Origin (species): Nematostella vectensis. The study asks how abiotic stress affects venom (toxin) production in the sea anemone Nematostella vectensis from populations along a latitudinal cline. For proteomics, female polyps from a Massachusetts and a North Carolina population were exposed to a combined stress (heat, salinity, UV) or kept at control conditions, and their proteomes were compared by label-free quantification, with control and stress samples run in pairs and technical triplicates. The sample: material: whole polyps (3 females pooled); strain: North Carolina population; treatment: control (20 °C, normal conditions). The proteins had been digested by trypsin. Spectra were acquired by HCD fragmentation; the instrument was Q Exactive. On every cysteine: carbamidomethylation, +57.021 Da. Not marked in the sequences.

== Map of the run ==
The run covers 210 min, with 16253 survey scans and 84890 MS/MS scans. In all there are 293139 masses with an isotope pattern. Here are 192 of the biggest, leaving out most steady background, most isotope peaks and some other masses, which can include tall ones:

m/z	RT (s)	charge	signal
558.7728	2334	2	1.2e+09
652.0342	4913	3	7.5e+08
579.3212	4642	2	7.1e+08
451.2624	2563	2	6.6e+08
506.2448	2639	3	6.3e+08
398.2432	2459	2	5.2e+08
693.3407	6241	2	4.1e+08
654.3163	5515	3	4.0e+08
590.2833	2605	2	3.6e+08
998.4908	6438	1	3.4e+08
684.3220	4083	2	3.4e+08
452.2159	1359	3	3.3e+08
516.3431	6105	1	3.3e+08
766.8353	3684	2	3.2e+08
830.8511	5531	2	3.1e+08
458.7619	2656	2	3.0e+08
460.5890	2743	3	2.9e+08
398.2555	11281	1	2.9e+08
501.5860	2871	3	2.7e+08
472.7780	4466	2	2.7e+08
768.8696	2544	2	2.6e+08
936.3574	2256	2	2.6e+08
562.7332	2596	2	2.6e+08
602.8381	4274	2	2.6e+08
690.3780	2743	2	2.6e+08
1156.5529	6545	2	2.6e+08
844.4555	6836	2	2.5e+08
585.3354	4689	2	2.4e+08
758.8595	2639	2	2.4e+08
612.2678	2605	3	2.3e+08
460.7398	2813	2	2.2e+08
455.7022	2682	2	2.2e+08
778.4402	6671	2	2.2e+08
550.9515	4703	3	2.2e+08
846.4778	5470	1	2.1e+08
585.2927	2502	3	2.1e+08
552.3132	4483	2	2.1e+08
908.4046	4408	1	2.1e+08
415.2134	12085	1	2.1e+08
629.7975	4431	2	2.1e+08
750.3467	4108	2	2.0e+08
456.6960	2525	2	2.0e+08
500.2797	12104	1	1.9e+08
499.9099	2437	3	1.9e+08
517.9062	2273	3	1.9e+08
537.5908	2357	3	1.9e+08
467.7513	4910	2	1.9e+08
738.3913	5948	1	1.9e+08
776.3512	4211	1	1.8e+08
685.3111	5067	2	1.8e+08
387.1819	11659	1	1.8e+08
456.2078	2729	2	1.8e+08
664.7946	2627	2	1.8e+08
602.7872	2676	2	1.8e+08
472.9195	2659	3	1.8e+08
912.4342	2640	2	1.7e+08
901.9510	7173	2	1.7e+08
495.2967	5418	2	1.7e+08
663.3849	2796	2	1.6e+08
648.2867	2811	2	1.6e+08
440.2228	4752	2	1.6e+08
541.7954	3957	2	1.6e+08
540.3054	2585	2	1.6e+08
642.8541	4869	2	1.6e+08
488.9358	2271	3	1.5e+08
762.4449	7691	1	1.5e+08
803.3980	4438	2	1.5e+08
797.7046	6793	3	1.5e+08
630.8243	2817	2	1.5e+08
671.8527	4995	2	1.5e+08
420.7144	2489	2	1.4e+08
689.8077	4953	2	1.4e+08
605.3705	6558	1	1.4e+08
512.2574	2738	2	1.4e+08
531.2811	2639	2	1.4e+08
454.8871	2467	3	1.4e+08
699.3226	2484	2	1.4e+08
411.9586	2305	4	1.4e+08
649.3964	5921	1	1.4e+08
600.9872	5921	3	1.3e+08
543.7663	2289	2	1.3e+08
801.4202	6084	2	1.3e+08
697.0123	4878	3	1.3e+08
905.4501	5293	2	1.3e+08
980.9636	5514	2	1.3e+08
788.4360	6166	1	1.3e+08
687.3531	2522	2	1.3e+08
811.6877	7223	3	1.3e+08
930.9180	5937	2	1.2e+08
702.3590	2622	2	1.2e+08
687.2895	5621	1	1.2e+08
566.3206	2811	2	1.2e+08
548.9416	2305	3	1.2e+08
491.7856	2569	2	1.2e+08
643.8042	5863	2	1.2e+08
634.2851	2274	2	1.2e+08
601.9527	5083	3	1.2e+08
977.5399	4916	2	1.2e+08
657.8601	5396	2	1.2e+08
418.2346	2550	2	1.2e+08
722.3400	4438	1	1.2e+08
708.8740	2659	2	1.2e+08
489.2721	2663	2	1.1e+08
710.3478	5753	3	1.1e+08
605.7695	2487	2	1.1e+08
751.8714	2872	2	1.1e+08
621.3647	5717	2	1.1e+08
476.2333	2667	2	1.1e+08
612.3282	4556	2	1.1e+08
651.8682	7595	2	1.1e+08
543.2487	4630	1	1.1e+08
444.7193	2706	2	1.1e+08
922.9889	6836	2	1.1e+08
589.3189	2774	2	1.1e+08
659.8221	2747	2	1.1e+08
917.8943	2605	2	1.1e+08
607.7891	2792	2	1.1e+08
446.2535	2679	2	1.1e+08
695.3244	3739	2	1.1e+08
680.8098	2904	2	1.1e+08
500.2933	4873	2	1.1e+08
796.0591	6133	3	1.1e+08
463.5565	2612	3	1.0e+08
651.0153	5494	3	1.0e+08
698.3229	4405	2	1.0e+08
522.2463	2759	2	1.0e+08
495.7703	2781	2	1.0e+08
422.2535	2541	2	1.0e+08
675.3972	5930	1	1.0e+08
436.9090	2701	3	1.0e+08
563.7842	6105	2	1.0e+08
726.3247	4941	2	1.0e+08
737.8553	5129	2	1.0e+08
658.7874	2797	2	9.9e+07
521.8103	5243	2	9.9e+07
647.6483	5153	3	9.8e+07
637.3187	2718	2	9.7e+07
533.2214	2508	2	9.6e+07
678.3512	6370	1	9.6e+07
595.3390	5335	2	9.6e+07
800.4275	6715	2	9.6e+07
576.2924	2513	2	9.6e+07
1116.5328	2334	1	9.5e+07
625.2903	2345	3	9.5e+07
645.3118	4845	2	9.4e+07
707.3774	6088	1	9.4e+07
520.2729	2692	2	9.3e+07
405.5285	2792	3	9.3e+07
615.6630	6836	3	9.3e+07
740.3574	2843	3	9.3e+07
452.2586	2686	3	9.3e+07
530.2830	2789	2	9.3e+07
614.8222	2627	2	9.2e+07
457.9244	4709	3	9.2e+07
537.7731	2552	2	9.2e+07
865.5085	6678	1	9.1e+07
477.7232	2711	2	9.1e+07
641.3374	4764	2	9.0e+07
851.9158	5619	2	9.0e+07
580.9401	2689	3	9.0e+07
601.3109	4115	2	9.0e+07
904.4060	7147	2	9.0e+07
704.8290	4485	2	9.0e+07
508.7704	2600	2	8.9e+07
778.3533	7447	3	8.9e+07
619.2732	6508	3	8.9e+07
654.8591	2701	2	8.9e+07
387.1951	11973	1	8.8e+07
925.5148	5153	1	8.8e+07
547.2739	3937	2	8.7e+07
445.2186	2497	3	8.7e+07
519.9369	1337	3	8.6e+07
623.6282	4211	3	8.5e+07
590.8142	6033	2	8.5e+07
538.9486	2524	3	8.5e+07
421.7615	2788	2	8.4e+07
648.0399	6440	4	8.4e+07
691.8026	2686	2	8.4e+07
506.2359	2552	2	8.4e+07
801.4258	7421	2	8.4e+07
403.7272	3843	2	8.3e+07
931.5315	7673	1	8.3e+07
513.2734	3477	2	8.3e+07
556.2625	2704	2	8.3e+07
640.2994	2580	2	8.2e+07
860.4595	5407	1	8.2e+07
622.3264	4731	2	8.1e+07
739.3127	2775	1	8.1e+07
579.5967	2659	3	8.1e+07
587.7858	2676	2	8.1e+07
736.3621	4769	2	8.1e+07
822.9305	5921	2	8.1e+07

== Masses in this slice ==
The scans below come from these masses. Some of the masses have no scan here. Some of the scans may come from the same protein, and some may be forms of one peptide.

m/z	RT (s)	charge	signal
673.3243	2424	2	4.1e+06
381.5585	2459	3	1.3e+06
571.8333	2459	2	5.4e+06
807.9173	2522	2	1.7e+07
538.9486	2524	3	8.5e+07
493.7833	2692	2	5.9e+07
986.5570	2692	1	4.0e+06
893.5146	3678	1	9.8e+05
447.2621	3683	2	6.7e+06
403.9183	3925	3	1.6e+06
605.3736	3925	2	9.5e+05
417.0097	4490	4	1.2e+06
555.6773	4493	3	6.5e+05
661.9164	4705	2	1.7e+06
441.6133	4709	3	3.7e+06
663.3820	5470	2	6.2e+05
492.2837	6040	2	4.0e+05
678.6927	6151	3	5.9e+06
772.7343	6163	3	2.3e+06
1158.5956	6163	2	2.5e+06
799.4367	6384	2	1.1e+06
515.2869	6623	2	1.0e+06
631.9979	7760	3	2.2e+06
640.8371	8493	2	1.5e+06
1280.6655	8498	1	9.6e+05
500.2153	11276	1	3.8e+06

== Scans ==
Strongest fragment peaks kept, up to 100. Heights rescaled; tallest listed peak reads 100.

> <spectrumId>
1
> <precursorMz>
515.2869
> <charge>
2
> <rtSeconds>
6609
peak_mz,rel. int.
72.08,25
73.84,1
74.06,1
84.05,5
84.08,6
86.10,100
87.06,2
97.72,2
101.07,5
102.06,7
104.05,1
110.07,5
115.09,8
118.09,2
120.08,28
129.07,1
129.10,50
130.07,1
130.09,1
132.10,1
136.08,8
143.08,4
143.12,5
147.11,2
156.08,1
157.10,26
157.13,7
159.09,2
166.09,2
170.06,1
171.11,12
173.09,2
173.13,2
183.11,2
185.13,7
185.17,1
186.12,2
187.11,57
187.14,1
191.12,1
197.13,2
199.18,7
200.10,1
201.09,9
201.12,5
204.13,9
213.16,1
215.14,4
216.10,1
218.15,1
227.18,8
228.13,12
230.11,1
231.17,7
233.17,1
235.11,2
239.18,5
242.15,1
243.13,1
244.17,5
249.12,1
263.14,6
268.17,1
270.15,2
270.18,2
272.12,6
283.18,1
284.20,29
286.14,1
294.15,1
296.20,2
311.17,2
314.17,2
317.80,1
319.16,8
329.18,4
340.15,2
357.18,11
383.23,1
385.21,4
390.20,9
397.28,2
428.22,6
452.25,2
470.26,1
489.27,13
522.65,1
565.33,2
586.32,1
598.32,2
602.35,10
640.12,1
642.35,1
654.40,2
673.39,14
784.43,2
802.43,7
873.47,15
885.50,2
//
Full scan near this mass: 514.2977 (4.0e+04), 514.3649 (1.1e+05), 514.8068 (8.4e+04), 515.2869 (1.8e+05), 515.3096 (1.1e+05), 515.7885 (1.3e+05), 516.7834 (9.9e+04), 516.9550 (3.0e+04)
Suggested sequence: (+43.01)-IAEAIVADGK, probability 0.90
Peak labels: 72.08 -> Imm-V; 84.05 -> Imm-E-H2O; 84.08 -> Imm-K-NH3; 86.10 -> Imm-L/I; 102.06 -> Imm-E; 129.10 -> a1; 130.09 -> y1-NH3; 143.12 -> VA-CO internal; 147.11 -> y1; 157.10 -> b1; 157.13 -> AI-CO internal; 171.11 -> VA internal; 173.09 -> AE-CO internal; 185.13 -> AI internal; 185.17 -> IV-CO internal; 186.12 -> y2-H2O; 187.11 -> y2-NH3; 201.09 -> AE internal; 204.13 -> y2; 213.16 -> IV internal; 228.13 -> b2; 272.12 -> AEA internal; 284.20 -> AIV internal; 286.14 -> VAD internal; 314.17 -> EAI internal; 319.16 -> y3; 329.18 -> a3; 357.18 -> b3; 385.21 -> AEAI internal; 390.20 -> y4; 428.22 -> b4; 489.27 -> y5; 602.35 -> y6; 673.39 -> y7; 784.43 -> y8-H2O; 802.43 -> y8; 873.47 -> y9

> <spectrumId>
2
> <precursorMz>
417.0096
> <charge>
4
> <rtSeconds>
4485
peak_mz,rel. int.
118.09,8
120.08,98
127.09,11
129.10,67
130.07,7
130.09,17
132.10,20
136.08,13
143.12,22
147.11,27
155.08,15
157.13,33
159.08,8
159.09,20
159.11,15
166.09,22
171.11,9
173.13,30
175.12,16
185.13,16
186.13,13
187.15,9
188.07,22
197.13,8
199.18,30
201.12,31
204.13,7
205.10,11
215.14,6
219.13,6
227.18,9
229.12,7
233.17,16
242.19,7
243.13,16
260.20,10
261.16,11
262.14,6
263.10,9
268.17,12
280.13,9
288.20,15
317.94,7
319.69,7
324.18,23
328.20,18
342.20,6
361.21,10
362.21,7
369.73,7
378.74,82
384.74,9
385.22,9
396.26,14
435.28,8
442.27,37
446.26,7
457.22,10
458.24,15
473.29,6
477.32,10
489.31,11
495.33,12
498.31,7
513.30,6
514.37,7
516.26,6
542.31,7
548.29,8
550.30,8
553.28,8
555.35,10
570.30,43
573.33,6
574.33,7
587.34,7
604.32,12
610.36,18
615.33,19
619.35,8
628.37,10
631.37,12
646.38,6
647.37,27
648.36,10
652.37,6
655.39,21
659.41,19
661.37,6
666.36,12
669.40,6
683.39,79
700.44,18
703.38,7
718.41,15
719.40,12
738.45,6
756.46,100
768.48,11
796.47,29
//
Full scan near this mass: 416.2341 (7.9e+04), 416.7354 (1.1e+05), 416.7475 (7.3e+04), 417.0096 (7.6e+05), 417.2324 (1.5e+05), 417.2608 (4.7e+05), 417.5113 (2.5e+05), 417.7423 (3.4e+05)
Suggested sequence: LLRDQGIIPGIKVDK, probability 0.99
Peak labels: 129.10 -> y1-H2O; 130.09 -> y1-NH3; 147.11 -> y1; 199.18 -> a2; 227.18 -> b2; 262.14 -> y2; 268.17 -> IPG internal; 342.20 -> b6^2+; 361.21 -> y3; 369.73 -> y7-H2O^2+; 378.74 -> y7^2+; 396.26 -> PGIK internal; 435.28 -> y8^2+; 457.22 -> RDQG internal; 489.31 -> y4; 495.33 -> PGIKV internal; 498.31 -> b4; 610.36 -> PGIKVD internal; 655.39 -> a6; 659.41 -> y6; 666.36 -> b6-NH3; 683.39 -> b6; 738.45 -> y7-H2O; 756.46 -> y7; 768.48 -> a7; 796.47 -> b7

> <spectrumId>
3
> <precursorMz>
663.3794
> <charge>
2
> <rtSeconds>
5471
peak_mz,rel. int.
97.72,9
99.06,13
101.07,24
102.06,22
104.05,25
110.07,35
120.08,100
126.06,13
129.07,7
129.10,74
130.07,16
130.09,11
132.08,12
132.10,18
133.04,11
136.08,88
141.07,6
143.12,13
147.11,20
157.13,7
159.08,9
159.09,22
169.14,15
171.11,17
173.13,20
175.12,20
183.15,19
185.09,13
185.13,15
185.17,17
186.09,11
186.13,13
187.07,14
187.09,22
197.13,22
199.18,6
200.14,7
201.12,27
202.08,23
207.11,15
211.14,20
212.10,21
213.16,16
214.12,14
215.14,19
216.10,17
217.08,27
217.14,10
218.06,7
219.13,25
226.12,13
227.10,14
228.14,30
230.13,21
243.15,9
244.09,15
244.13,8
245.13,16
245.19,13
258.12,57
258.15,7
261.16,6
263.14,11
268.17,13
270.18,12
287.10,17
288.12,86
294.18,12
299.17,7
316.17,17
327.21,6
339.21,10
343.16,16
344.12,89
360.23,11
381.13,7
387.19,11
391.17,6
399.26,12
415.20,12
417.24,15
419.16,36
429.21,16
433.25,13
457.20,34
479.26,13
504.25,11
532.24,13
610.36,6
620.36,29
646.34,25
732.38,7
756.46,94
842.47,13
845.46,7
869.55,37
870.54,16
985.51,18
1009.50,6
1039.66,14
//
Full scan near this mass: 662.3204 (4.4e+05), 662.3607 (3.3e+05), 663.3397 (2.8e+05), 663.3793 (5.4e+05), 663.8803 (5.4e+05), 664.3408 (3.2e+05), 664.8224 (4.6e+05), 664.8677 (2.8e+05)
Suggested sequence: (+43.01)-DQGIIPGIKVDK, probability 0.35; or anything else, probability 0.65
Peak labels: 101.07 -> Imm-Q; 129.10 -> y1-H2O; 130.09 -> y1-NH3; 147.11 -> y1; 244.13 -> y2-H2O; 287.10 -> b2; 344.12 -> b3; 429.21 -> a4; 457.20 -> b4; 756.46 -> y7; 869.55 -> y8; 1039.66 -> y10

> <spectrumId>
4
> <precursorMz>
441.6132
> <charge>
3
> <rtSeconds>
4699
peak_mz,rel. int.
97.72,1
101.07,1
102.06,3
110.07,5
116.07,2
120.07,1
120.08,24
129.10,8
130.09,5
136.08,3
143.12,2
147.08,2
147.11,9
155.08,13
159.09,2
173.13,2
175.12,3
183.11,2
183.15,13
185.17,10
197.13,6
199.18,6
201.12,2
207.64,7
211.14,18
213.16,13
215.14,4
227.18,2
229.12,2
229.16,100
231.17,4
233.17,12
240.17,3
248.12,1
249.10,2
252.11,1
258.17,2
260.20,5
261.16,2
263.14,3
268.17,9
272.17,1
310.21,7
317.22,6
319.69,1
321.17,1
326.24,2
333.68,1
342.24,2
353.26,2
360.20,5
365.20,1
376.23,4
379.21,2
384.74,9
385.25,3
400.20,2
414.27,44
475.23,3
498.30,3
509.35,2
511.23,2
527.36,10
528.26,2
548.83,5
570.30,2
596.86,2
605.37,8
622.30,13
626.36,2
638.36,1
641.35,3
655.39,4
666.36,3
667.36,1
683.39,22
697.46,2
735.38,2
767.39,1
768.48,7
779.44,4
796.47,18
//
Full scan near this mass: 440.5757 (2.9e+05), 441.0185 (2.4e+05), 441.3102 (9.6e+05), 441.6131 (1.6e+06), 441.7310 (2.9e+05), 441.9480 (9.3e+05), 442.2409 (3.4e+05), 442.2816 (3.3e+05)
Relative to scan 2, the neutral mass is about 342.19 Da lighter. The peaks in common include that scan's b2, b4, b6, b7 and y1. Moved by the same mass, divided by the ion's charge: scan 2's y6 to 317.22 (y3 here), y7 to 414.27 (y4 here), y7^2+ to 207.64 (y4^2+ here).
Suggested sequence: LLRDQGIIPGIK, probability 0.99
Peak labels: 101.07 -> Imm-Q; 129.10 -> y1-H2O; 130.09 -> y1-NH3; 147.11 -> y1; 199.18 -> a2; 207.64 -> y4^2+; 227.18 -> b2; 260.20 -> y2; 268.17 -> IPG internal; 317.22 -> y3; 333.68 -> b6-NH3^2+; 414.27 -> y4; 498.30 -> b4; 527.36 -> y5; 548.83 -> y10^2+; 596.86 -> y11-NH3^2+; 605.37 -> y11^2+; 626.36 -> b5; 655.39 -> a6; 666.36 -> b6-NH3; 683.39 -> b6; 697.46 -> y7; 768.48 -> a7; 779.44 -> b7-NH3; 796.47 -> b7

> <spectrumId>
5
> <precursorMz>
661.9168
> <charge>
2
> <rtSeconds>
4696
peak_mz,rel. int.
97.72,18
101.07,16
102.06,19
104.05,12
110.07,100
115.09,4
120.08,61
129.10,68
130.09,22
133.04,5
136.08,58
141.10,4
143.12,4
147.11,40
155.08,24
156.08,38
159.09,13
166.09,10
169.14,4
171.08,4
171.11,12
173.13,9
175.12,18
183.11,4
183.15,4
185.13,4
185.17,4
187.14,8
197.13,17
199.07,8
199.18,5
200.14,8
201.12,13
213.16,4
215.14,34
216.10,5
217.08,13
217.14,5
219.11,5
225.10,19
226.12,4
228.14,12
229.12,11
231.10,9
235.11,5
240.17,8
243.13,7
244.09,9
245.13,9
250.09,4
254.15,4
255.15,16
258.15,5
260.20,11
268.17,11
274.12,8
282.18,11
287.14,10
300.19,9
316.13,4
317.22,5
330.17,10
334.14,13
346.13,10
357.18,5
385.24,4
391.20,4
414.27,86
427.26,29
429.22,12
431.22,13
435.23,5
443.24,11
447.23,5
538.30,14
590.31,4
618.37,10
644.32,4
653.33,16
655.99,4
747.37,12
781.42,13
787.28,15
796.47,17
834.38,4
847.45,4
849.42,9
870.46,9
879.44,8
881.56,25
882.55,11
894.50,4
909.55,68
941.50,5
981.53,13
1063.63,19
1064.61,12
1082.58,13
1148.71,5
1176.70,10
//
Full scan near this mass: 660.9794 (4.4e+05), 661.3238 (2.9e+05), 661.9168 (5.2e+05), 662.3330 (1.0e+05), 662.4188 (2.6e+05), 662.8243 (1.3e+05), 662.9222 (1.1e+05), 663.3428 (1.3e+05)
The same neutral mass as scan 4, at another charge and at about the same time. Shared peaks include scan 4's b7, y1, y2, y3 and y4.
Suggested sequence: LLRDQGIIPGIK, probability 0.90
Peak labels: 101.07 -> Imm-Q; 129.10 -> y1-H2O; 130.09 -> y1-NH3; 147.11 -> y1; 199.18 -> a2; 260.20 -> y2; 268.17 -> IPG internal; 300.19 -> y3-NH3; 317.22 -> y3; 414.27 -> y4; 796.47 -> b7; 881.56 -> a8; 909.55 -> b8; 1063.63 -> b10

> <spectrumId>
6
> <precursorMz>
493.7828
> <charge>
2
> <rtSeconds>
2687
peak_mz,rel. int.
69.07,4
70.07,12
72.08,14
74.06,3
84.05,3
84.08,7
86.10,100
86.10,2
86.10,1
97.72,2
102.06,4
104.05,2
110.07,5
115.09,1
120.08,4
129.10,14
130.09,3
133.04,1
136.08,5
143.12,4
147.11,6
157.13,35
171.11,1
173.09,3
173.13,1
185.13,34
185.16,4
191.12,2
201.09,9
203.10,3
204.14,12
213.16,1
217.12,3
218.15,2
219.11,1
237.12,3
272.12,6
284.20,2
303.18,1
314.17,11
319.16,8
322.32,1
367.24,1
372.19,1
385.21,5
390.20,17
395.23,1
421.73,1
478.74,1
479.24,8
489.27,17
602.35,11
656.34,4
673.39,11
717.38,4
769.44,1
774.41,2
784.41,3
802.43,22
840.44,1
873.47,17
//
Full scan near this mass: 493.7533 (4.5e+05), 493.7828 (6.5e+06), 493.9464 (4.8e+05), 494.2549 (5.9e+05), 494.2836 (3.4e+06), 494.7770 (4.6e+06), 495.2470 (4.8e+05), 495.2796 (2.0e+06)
Relative to scan 1, this peptide measures about 43.01 Da lighter. Shared peaks include that scan's y2, y3, y4, y5, y6, y7, y8 and y9. Shifted by that mass: scan 1's b2 to 185.13, b3 to 314.17, b4 to 385.21.
Suggested sequence: IAEAIVADGK, probability 0.99
Peak labels: 72.08 -> Imm-V; 84.05 -> Imm-E-H2O; 84.08 -> Imm-K-NH3; 86.10 -> Imm-L/I; 102.06 -> Imm-E; 129.10 -> y1-H2O; 130.09 -> y1-NH3; 143.12 -> VA-CO internal; 147.11 -> y1; 157.13 -> a2; 171.11 -> VA internal; 173.09 -> AE-CO internal; 185.13 -> b2; 185.16 -> IV-CO internal; 201.09 -> AE internal; 204.14 -> y2; 213.16 -> IV internal; 272.12 -> AEA internal; 284.20 -> AIV internal; 314.17 -> b3; 319.16 -> y3; 372.19 -> y4-H2O; 385.21 -> b4; 390.20 -> y4; 489.27 -> y5; 602.35 -> y6; 673.39 -> y7; 784.41 -> y8-H2O; 802.43 -> y8; 840.44 -> b9; 873.47 -> y9

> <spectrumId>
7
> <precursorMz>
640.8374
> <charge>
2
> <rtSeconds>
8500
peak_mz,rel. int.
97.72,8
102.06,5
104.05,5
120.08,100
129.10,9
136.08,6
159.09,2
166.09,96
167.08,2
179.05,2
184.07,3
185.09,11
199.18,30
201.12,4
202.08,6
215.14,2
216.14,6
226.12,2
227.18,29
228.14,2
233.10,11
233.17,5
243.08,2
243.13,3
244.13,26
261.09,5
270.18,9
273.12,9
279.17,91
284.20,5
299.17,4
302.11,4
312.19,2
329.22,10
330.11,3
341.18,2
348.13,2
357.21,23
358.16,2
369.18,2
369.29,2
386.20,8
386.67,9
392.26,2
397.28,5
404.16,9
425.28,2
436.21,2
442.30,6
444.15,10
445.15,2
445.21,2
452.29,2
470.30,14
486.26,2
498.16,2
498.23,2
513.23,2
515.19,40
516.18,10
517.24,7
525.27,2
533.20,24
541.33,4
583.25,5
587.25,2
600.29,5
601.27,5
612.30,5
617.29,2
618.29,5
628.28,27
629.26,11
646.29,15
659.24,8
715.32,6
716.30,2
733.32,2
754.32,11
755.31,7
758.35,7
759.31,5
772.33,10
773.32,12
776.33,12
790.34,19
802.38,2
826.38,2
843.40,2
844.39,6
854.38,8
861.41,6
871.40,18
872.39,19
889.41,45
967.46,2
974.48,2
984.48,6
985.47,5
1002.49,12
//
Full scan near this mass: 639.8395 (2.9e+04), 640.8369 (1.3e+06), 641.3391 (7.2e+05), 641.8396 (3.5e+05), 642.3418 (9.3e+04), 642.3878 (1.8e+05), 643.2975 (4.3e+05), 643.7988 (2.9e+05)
Suggested sequence: EMSNAISGVILF, probability 0.99
Peak labels: 102.06 -> a1; 104.05 -> Imm-M; 120.08 -> Imm-F; 166.09 -> y1; 184.07 -> SN-H2O internal; 199.18 -> IL-CO internal; 201.12 -> IS internal; 202.08 -> SN internal; 226.12 -> SGV-H2O internal; 227.18 -> IL internal; 233.10 -> a2; 243.08 -> b2-H2O; 244.13 -> SGV internal; 261.09 -> b2; 270.18 -> GVI internal; 273.12 -> SNA internal; 279.17 -> y2; 299.17 -> NAI internal; 330.11 -> b3-H2O; 348.13 -> b3; 357.21 -> ISGV internal; 386.20 -> SNAI internal; 392.26 -> y3; 404.16 -> MSNA internal; 444.15 -> b4-H2O; 515.19 -> b5-H2O; 516.18 -> b5-NH3; 533.20 -> b5; 618.29 -> a6; 628.28 -> b6-H2O; 629.26 -> b6-NH3; 646.29 -> b6; 733.32 -> b7; 772.33 -> b8-H2O; 790.34 -> b8; 871.40 -> b9-H2O; 872.39 -> b9-NH3; 889.41 -> b9; 984.48 -> b10-H2O; 985.47 -> b10-NH3; 1002.49 -> b10

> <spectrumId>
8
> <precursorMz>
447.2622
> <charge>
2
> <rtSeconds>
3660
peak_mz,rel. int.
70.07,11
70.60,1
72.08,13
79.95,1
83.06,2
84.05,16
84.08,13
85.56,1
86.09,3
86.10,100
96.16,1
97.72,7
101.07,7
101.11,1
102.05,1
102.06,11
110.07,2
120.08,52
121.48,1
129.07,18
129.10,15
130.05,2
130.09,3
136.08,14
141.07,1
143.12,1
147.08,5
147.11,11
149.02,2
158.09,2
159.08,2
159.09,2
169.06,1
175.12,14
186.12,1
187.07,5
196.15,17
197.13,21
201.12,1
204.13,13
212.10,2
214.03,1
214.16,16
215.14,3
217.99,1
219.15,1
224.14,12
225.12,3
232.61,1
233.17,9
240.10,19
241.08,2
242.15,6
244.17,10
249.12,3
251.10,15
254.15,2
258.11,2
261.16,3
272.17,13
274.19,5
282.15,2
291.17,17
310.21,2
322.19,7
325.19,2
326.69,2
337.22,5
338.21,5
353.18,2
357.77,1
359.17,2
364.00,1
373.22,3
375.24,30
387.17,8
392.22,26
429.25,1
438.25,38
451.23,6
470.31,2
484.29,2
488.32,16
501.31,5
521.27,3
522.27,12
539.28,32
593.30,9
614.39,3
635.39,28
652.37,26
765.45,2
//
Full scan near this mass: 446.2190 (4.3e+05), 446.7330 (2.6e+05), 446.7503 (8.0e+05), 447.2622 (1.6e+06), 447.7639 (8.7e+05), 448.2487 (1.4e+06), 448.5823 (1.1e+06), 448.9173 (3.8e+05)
Suggested sequence: QLLFTSGK, probability 0.99
Peak labels: 84.05 -> Imm-Q-NH3; 84.08 -> Imm-K-NH3; 86.10 -> Imm-L/I; 101.07 -> a1; 101.11 -> Imm-K; 120.08 -> Imm-F; 129.10 -> y1-H2O; 130.09 -> y1-NH3; 147.11 -> y1; 186.12 -> y2-H2O; 204.13 -> y2; 214.16 -> a2; 224.14 -> b2-H2O; 225.12 -> b2-NH3; 233.17 -> LF-CO internal; 242.15 -> b2; 249.12 -> FT internal; 261.16 -> LF internal; 291.17 -> y3; 326.69 -> y6^2+; 337.22 -> b3-H2O; 338.21 -> b3-NH3; 392.22 -> y4; 438.25 -> p-H2O^2+; 484.29 -> b4-H2O; 521.27 -> y5-H2O; 539.28 -> y5; 652.37 -> y6; 765.45 -> y7

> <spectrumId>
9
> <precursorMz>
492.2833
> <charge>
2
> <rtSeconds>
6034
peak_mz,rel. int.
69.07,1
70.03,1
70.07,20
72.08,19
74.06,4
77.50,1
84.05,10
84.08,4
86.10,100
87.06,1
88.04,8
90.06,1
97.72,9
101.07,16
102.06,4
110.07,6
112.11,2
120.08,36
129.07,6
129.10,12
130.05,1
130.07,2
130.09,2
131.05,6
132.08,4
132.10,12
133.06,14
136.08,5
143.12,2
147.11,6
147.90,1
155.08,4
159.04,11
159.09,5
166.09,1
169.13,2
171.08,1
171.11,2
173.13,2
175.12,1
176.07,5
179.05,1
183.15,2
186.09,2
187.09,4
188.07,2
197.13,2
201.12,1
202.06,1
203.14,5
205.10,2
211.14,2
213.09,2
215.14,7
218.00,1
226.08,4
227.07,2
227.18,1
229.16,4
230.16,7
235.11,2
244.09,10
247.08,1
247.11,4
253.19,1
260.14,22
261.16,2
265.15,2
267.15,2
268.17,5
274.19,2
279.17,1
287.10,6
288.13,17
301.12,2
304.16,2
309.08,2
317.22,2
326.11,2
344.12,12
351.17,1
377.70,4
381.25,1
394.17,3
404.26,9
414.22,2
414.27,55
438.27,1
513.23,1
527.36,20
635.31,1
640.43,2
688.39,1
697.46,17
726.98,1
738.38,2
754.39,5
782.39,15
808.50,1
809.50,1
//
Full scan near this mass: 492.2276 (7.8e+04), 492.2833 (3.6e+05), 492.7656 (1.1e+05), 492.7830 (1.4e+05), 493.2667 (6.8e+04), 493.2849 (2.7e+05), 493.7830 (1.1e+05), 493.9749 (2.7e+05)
Compared with scan 4, this peptide measures about 339.27 Da lighter. The peaks in common include scan 4's y1, y3, y4, y5 and y7. Moved by the same mass: scan 4's b4 to 159.04 (b1 here), b5 to 287.10 (b2 here), b6 to 344.12 (b3 here).
Suggested sequence: (+43.01)-DQGIIPGIK, probability 0.90
Peak labels: 70.07 -> Imm-P; 84.05 -> Imm-Q-NH3; 84.08 -> Imm-K-NH3; 86.10 -> Imm-L/I; 88.04 -> Imm-D; 101.07 -> Imm-Q; 129.10 -> y1-H2O; 130.09 -> y1-NH3; 131.05 -> a1; 143.12 -> GI-CO internal; 147.11 -> y1; 155.08 -> PG internal; 159.04 -> b1; 171.11 -> GI internal; 183.15 -> IP-CO internal; 186.09 -> QG internal; 211.14 -> IP internal; 227.18 -> II internal; 268.17 -> IPG internal; 287.10 -> b2; 317.22 -> y3; 326.11 -> b3-H2O; 344.12 -> b3; 381.25 -> GIIP internal; 414.27 -> y4; 527.36 -> y5; 697.46 -> y7

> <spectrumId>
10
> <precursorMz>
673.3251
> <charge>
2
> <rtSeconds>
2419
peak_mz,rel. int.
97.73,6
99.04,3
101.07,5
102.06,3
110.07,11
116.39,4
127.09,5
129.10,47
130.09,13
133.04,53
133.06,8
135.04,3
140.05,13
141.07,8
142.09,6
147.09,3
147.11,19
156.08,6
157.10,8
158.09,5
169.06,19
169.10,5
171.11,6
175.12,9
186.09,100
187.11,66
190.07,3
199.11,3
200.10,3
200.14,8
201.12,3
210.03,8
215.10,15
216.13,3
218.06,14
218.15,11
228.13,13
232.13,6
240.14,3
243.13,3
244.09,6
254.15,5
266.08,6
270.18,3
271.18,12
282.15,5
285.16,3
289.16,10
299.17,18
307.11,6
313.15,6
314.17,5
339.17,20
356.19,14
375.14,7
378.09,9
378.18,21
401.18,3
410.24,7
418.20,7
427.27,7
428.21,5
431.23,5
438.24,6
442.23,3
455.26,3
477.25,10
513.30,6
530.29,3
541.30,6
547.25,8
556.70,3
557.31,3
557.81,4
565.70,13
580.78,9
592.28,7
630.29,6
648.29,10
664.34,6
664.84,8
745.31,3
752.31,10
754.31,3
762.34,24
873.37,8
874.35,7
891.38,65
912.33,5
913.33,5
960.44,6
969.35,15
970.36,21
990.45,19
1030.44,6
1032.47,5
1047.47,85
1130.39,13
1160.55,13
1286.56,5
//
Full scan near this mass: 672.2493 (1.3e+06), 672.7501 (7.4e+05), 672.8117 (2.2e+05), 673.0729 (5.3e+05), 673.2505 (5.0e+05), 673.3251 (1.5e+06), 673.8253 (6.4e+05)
Suggested sequence: ANIGVENTEENR, probability 0.99
Peak labels: 102.06 -> Imm-E; 129.10 -> GV-CO internal; 157.10 -> GV internal; 158.09 -> a2; 169.06 -> b2-NH3; 171.11 -> IG internal; 175.12 -> y1; 186.09 -> b2; 200.14 -> NI-CO internal; 228.13 -> NI internal; 244.09 -> EN internal; 270.18 -> IGV internal; 271.18 -> a3; 282.15 -> b3-NH3; 285.16 -> NIG internal; 289.16 -> y2; 299.17 -> b3; 339.17 -> b4-NH3; 356.19 -> b4; 401.18 -> y3-NH3; 418.20 -> y3; 427.27 -> a5; 438.24 -> b5-NH3; 455.26 -> b5; 547.25 -> y4; 580.78 -> y10^2+; 630.29 -> y5-H2O; 648.29 -> y5; 745.31 -> y6-NH3; 762.34 -> y6; 873.37 -> y7-H2O; 874.35 -> y7-NH3; 891.38 -> y7; 990.45 -> y8; 1030.44 -> y9-NH3; 1047.47 -> y9; 1160.55 -> y10

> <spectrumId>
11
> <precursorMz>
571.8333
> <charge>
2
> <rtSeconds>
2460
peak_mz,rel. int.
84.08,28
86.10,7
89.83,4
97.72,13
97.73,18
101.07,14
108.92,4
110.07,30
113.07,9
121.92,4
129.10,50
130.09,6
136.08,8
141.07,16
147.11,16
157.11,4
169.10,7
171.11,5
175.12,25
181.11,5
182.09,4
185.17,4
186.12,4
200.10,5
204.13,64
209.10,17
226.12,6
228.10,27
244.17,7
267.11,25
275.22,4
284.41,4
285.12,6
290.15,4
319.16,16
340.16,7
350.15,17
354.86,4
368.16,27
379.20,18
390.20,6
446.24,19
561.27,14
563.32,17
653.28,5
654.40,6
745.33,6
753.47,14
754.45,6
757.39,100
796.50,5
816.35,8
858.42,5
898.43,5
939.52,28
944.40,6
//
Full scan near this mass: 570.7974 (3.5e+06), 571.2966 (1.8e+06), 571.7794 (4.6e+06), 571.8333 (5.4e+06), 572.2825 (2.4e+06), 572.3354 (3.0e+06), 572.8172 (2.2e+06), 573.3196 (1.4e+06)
Compared with scan 6, the neutral mass is about 156.10 Da heavier. Recurring here: that scan's y1, y2, y3 and y4.
Suggested sequence: RIAEAIVADGK, probability 0.99
Peak labels: 84.08 -> Imm-K-NH3; 86.10 -> Imm-L/I; 129.10 -> y1-H2O; 130.09 -> y1-NH3; 147.11 -> y1; 186.12 -> y2-H2O; 204.13 -> y2; 319.16 -> y3; 390.20 -> y4; 563.32 -> p-NH3^2+; 654.40 -> b6; 753.47 -> b7; 939.52 -> b9

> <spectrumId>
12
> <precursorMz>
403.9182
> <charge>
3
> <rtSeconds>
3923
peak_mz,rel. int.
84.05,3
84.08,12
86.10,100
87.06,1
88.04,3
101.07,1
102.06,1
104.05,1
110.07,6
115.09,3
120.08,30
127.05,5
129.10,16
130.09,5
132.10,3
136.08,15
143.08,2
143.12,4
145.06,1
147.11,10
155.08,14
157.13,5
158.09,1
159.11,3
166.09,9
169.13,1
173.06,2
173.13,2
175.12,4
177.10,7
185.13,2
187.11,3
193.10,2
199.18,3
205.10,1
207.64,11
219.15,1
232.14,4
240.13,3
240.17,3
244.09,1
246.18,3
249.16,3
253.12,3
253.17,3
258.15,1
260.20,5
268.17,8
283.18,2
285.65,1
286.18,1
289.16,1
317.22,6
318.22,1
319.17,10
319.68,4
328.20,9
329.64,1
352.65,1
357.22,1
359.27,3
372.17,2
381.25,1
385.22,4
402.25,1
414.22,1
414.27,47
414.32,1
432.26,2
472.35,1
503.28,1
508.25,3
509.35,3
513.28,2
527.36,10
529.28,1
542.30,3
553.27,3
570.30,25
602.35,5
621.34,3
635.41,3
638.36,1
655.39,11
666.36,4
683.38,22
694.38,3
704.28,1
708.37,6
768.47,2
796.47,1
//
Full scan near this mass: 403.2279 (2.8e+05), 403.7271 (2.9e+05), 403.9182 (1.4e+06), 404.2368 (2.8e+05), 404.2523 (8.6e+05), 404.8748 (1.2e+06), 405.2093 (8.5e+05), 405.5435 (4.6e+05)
Compared with scan 4, this peptide measures about 113.09 Da lighter. Shared peaks include scan 4's y1, y2, y3, y4, y4^2+ and y5. Shifted by that mass: scan 4's b4 to 385.22 (b3 here), b5 to 513.28 (b4 here), b6 to 570.30 (b5 here), b7 to 683.38 (b6 here).
Suggested sequence: LRDQGIIPGIK, probability 0.99
Peak labels: 84.05 -> Imm-Q-NH3; 84.08 -> Imm-K-NH3; 86.10 -> Imm-L/I; 88.04 -> Imm-D; 101.07 -> Imm-Q; 129.10 -> y1-H2O; 130.09 -> y1-NH3; 147.11 -> y1; 155.08 -> PG internal; 159.11 -> y3^2+; 207.64 -> y4^2+; 244.09 -> DQ internal; 253.17 -> b2-NH3; 260.20 -> y2; 268.17 -> IPG internal; 285.65 -> b5^2+; 317.22 -> y3; 381.25 -> GIIP internal; 385.22 -> b3; 414.27 -> y4; 513.28 -> b4; 527.36 -> y5; 542.30 -> a5; 553.27 -> b5-NH3; 570.30 -> b5; 655.39 -> a6; 666.36 -> b6-NH3; 683.38 -> b6; 796.47 -> b7

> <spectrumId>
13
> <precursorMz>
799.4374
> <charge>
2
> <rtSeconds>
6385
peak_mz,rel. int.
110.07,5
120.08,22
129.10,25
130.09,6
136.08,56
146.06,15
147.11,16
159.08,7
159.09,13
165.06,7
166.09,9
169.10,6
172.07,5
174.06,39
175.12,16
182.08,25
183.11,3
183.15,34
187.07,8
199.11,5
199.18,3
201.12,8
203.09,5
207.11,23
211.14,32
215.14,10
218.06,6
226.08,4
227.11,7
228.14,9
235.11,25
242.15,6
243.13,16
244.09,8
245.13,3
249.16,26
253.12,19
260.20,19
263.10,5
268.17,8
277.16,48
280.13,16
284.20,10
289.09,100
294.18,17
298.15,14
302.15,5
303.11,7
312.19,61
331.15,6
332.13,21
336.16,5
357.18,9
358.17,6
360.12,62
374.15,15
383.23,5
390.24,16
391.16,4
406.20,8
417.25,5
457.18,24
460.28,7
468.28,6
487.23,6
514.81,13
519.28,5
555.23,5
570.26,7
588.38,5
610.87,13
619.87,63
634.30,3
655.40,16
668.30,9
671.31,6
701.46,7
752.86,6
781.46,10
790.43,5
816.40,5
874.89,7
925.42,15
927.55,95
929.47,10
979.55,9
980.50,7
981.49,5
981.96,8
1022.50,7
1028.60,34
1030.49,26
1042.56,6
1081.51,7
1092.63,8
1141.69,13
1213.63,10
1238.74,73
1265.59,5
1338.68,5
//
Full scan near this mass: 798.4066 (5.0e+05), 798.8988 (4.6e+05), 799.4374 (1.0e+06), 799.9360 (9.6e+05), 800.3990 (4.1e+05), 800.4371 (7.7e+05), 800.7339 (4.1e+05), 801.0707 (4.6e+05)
Suggested sequence: (+42.01)-MDAPLTPELKAELK, probability 0.99
Peak labels: 129.10 -> y1-H2O; 130.09 -> y1-NH3; 146.06 -> a1; 147.11 -> y1; 159.08 -> DA-CO internal; 169.10 -> AP internal; 174.06 -> b1; 183.15 -> PL-CO internal; 187.07 -> DA internal; 199.11 -> TP internal; 211.14 -> PL internal; 215.14 -> LT internal; 243.13 -> EL internal; 260.20 -> y2; 289.09 -> b2; 294.18 -> PLT-H2O internal; 312.19 -> PLT internal; 332.13 -> a3; 360.12 -> b3; 383.23 -> APLT internal; 457.18 -> b4; 460.28 -> y4; 514.81 -> y9^2+; 570.26 -> b5; 588.38 -> y5; 610.87 -> y11-H2O^2+; 619.87 -> y11^2+; 655.40 -> y12^2+; 671.31 -> b6; 701.46 -> y6; 790.43 -> p-H2O^2+; 927.55 -> y8; 1028.60 -> y9; 1141.69 -> y10; 1238.74 -> y11

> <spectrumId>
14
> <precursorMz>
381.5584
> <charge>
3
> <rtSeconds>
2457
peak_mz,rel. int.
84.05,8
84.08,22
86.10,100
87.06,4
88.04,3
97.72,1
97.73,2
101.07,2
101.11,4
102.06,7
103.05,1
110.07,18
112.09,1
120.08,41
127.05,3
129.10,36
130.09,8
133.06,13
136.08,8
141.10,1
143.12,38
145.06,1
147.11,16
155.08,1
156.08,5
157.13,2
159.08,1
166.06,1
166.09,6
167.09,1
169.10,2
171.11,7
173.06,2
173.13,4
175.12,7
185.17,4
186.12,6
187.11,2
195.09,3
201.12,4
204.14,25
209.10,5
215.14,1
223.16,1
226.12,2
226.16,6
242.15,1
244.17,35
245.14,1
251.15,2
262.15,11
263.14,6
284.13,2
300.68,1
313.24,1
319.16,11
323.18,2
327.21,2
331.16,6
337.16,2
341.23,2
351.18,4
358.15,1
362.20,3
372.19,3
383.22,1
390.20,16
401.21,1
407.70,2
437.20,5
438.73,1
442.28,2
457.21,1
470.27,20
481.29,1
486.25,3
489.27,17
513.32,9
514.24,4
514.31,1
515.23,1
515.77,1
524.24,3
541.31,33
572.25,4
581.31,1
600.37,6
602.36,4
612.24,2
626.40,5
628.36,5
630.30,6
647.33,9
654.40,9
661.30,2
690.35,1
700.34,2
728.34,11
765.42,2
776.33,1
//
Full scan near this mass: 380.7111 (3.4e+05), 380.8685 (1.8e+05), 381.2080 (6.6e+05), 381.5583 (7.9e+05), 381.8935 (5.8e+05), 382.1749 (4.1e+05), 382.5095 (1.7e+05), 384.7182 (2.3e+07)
Same neutral mass as scan 11, in a different charge state and at about the same time. Shared peaks include that scan's b6, y1, y2, y3 and y4.
Suggested sequence: RIAEAIVADGK, probability 0.99
Peak labels: 84.05 -> Imm-E-H2O; 84.08 -> Imm-K-NH3; 86.10 -> Imm-L/I; 88.04 -> Imm-D; 101.11 -> Imm-K; 102.06 -> Imm-E; 112.09 -> Imm-R-NH3; 129.10 -> y1-H2O; 130.09 -> y1-NH3; 147.11 -> y1; 186.12 -> y2-H2O; 187.11 -> y2-NH3; 204.14 -> y2; 245.14 -> y5^2+; 262.15 -> b5-H2O^2+; 313.24 -> a3; 319.16 -> y3; 341.23 -> b3; 372.19 -> y4-H2O; 390.20 -> y4; 442.28 -> a4; 470.27 -> b4; 489.27 -> y5; 513.32 -> a5; 541.31 -> b5; 602.36 -> y6; 626.40 -> a6; 654.40 -> b6

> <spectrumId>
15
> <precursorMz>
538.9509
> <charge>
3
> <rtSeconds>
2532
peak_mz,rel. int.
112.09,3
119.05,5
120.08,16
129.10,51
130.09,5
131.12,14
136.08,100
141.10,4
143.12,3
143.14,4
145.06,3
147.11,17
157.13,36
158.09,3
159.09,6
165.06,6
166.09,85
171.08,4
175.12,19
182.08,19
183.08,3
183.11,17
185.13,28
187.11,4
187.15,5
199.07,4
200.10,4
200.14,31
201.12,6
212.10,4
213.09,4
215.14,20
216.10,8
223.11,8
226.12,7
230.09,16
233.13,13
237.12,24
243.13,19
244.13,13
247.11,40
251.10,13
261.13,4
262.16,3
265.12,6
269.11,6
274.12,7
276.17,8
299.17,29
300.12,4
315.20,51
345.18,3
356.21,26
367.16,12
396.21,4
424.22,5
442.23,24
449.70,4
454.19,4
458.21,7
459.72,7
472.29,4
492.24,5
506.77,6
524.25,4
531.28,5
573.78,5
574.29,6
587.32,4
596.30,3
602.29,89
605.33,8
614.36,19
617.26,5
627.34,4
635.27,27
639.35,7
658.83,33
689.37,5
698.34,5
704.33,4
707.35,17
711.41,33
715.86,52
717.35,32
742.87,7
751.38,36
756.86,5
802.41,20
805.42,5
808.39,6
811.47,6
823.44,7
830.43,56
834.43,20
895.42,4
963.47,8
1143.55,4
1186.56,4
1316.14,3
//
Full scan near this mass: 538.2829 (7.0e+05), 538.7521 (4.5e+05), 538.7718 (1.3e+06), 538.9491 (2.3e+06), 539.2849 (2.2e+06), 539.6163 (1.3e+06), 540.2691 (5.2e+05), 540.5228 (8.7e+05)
Suggested sequence: LANIGVENTEENRR, probability 0.99
Peak labels: 112.09 -> Imm-R-NH3; 157.13 -> a2; 158.09 -> y1-NH3; 175.12 -> y1; 185.13 -> b2; 299.17 -> b3; 459.72 -> y7^2+; 524.25 -> y8^2+; 573.78 -> y9^2+; 574.29 -> y9^2+ isotope; 602.29 -> y10^2+; 658.83 -> y11^2+; 707.35 -> y12-NH3^2+; 715.86 -> y12^2+; 742.87 -> y13-NH3^2+; 751.38 -> y13^2+; 1186.56 -> y10-NH3

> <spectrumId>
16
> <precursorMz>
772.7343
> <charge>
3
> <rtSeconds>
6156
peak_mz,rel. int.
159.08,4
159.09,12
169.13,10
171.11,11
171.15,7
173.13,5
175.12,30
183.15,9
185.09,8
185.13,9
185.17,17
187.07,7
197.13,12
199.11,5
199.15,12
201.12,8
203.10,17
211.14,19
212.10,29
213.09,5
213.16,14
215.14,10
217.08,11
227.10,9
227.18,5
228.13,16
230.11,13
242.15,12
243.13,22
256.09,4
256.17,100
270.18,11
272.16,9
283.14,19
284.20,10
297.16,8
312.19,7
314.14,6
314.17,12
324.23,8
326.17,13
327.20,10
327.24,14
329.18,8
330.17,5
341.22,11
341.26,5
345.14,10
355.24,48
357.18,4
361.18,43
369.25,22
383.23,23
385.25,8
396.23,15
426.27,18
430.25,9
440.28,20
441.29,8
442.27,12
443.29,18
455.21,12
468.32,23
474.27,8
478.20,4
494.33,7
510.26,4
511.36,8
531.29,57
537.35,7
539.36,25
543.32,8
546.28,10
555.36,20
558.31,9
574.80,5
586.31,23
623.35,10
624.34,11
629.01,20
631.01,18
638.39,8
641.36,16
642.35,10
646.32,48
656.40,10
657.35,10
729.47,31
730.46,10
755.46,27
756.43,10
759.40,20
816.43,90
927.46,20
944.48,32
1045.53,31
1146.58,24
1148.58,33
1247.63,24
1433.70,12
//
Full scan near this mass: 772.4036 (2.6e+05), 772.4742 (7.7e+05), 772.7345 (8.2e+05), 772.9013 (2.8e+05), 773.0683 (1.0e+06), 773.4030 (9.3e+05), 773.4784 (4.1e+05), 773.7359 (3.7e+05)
Suggested sequence: GVVVLAGTDAGETTTQGLDGLGER, probability 0.99
Peak labels: 175.12 -> y1; 212.10 -> AGT-H2O internal; 228.13 -> GLG internal; 230.11 -> AGT internal; 242.15 -> LAG internal; 256.17 -> b3; 284.20 -> VLA internal; 327.24 -> a4; 341.22 -> VLAG internal; 345.14 -> AGTD internal; 355.24 -> b4; 357.18 -> GLGE internal; 361.18 -> y3; 468.32 -> b5; 474.27 -> y4; 511.36 -> a6; 531.29 -> y5; 539.36 -> b6; 646.32 -> y6; 759.40 -> y7; 816.43 -> y8; 927.46 -> y9-NH3; 944.48 -> y9; 1045.53 -> y10; 1146.58 -> y11; 1247.63 -> y12; 1433.70 -> y14

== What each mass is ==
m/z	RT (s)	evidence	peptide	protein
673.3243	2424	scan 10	ANIGVENTEENR	Fructose-bisphosphate aldolase (A7SF13)
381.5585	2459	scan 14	RIAEAIVADGK	Fructose-bisphosphate aldolase (A7SF13)
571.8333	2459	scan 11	RIAEAIVADGK	Fructose-bisphosphate aldolase (A7SF13)
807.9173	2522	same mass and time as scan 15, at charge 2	LANIGVENTEENRR	Fructose-bisphosphate aldolase (A7SF13)
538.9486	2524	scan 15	LANIGVENTEENRR	Fructose-bisphosphate aldolase (A7SF13)
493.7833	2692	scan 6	IAEAIVADGK	Fructose-bisphosphate aldolase (A7SF13)
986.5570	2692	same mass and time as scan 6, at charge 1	IAEAIVADGK	Fructose-bisphosphate aldolase (A7SF13)
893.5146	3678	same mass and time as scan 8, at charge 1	QLLFTSGK	Fructose-bisphosphate aldolase (A7SF13)
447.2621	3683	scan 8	QLLFTSGK	Fructose-bisphosphate aldolase (A7SF13)
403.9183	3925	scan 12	LRDQGIIPGIK	Fructose-bisphosphate aldolase (A7SF13)
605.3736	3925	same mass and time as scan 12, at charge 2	LRDQGIIPGIK	Fructose-bisphosphate aldolase (A7SF13)
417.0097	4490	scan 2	LLRDQGIIPGIKVDK	Fructose-bisphosphate aldolase (A7SF13)
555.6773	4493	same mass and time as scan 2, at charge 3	LLRDQGIIPGIKVDK	Fructose-bisphosphate aldolase (A7SF13)
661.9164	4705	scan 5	LLRDQGIIPGIK	Fructose-bisphosphate aldolase (A7SF13)
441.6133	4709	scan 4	LLRDQGIIPGIK	Fructose-bisphosphate aldolase (A7SF13)
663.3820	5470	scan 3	(+43.01)-DQGIIPGIKVDK (only a guess)	Fructose-bisphosphate aldolase (A7SF13), if the peptide is right
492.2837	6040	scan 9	(+43.01)-DQGIIPGIK	Fructose-bisphosphate aldolase (A7SF13)
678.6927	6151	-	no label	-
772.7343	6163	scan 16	GVVVLAGTDAGETTTQGLDGLGER	Fructose-bisphosphate aldolase (A7SF13)
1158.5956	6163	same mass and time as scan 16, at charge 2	GVVVLAGTDAGETTTQGLDGLGER	Fructose-bisphosphate aldolase (A7SF13)
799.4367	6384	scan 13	(+42.01)-MDAPLTPELKAELK	Fructose-bisphosphate aldolase (A7SF13)
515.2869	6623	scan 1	(+43.01)-IAEAIVADGK	Fructose-bisphosphate aldolase (A7SF13)
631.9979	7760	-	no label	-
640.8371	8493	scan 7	EMSNAISGVILF	Fructose-bisphosphate aldolase (A7SF13)
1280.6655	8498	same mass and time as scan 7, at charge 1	EMSNAISGVILF	Fructose-bisphosphate aldolase (A7SF13)
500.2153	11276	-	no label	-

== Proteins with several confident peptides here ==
- Scans 1, 2, 4, 5, 6, 7, 8, 9, 10, 11, 12, 13, 14, 15 and 16: 12 peptides of Fructose-bisphosphate aldolase (NEMVEDRAFT_v1g244812, A7SF13). These scans cover residues 1-25, 41-54, 58-77 and 94-132 of its 360 residues. Scan 3 may belong here too.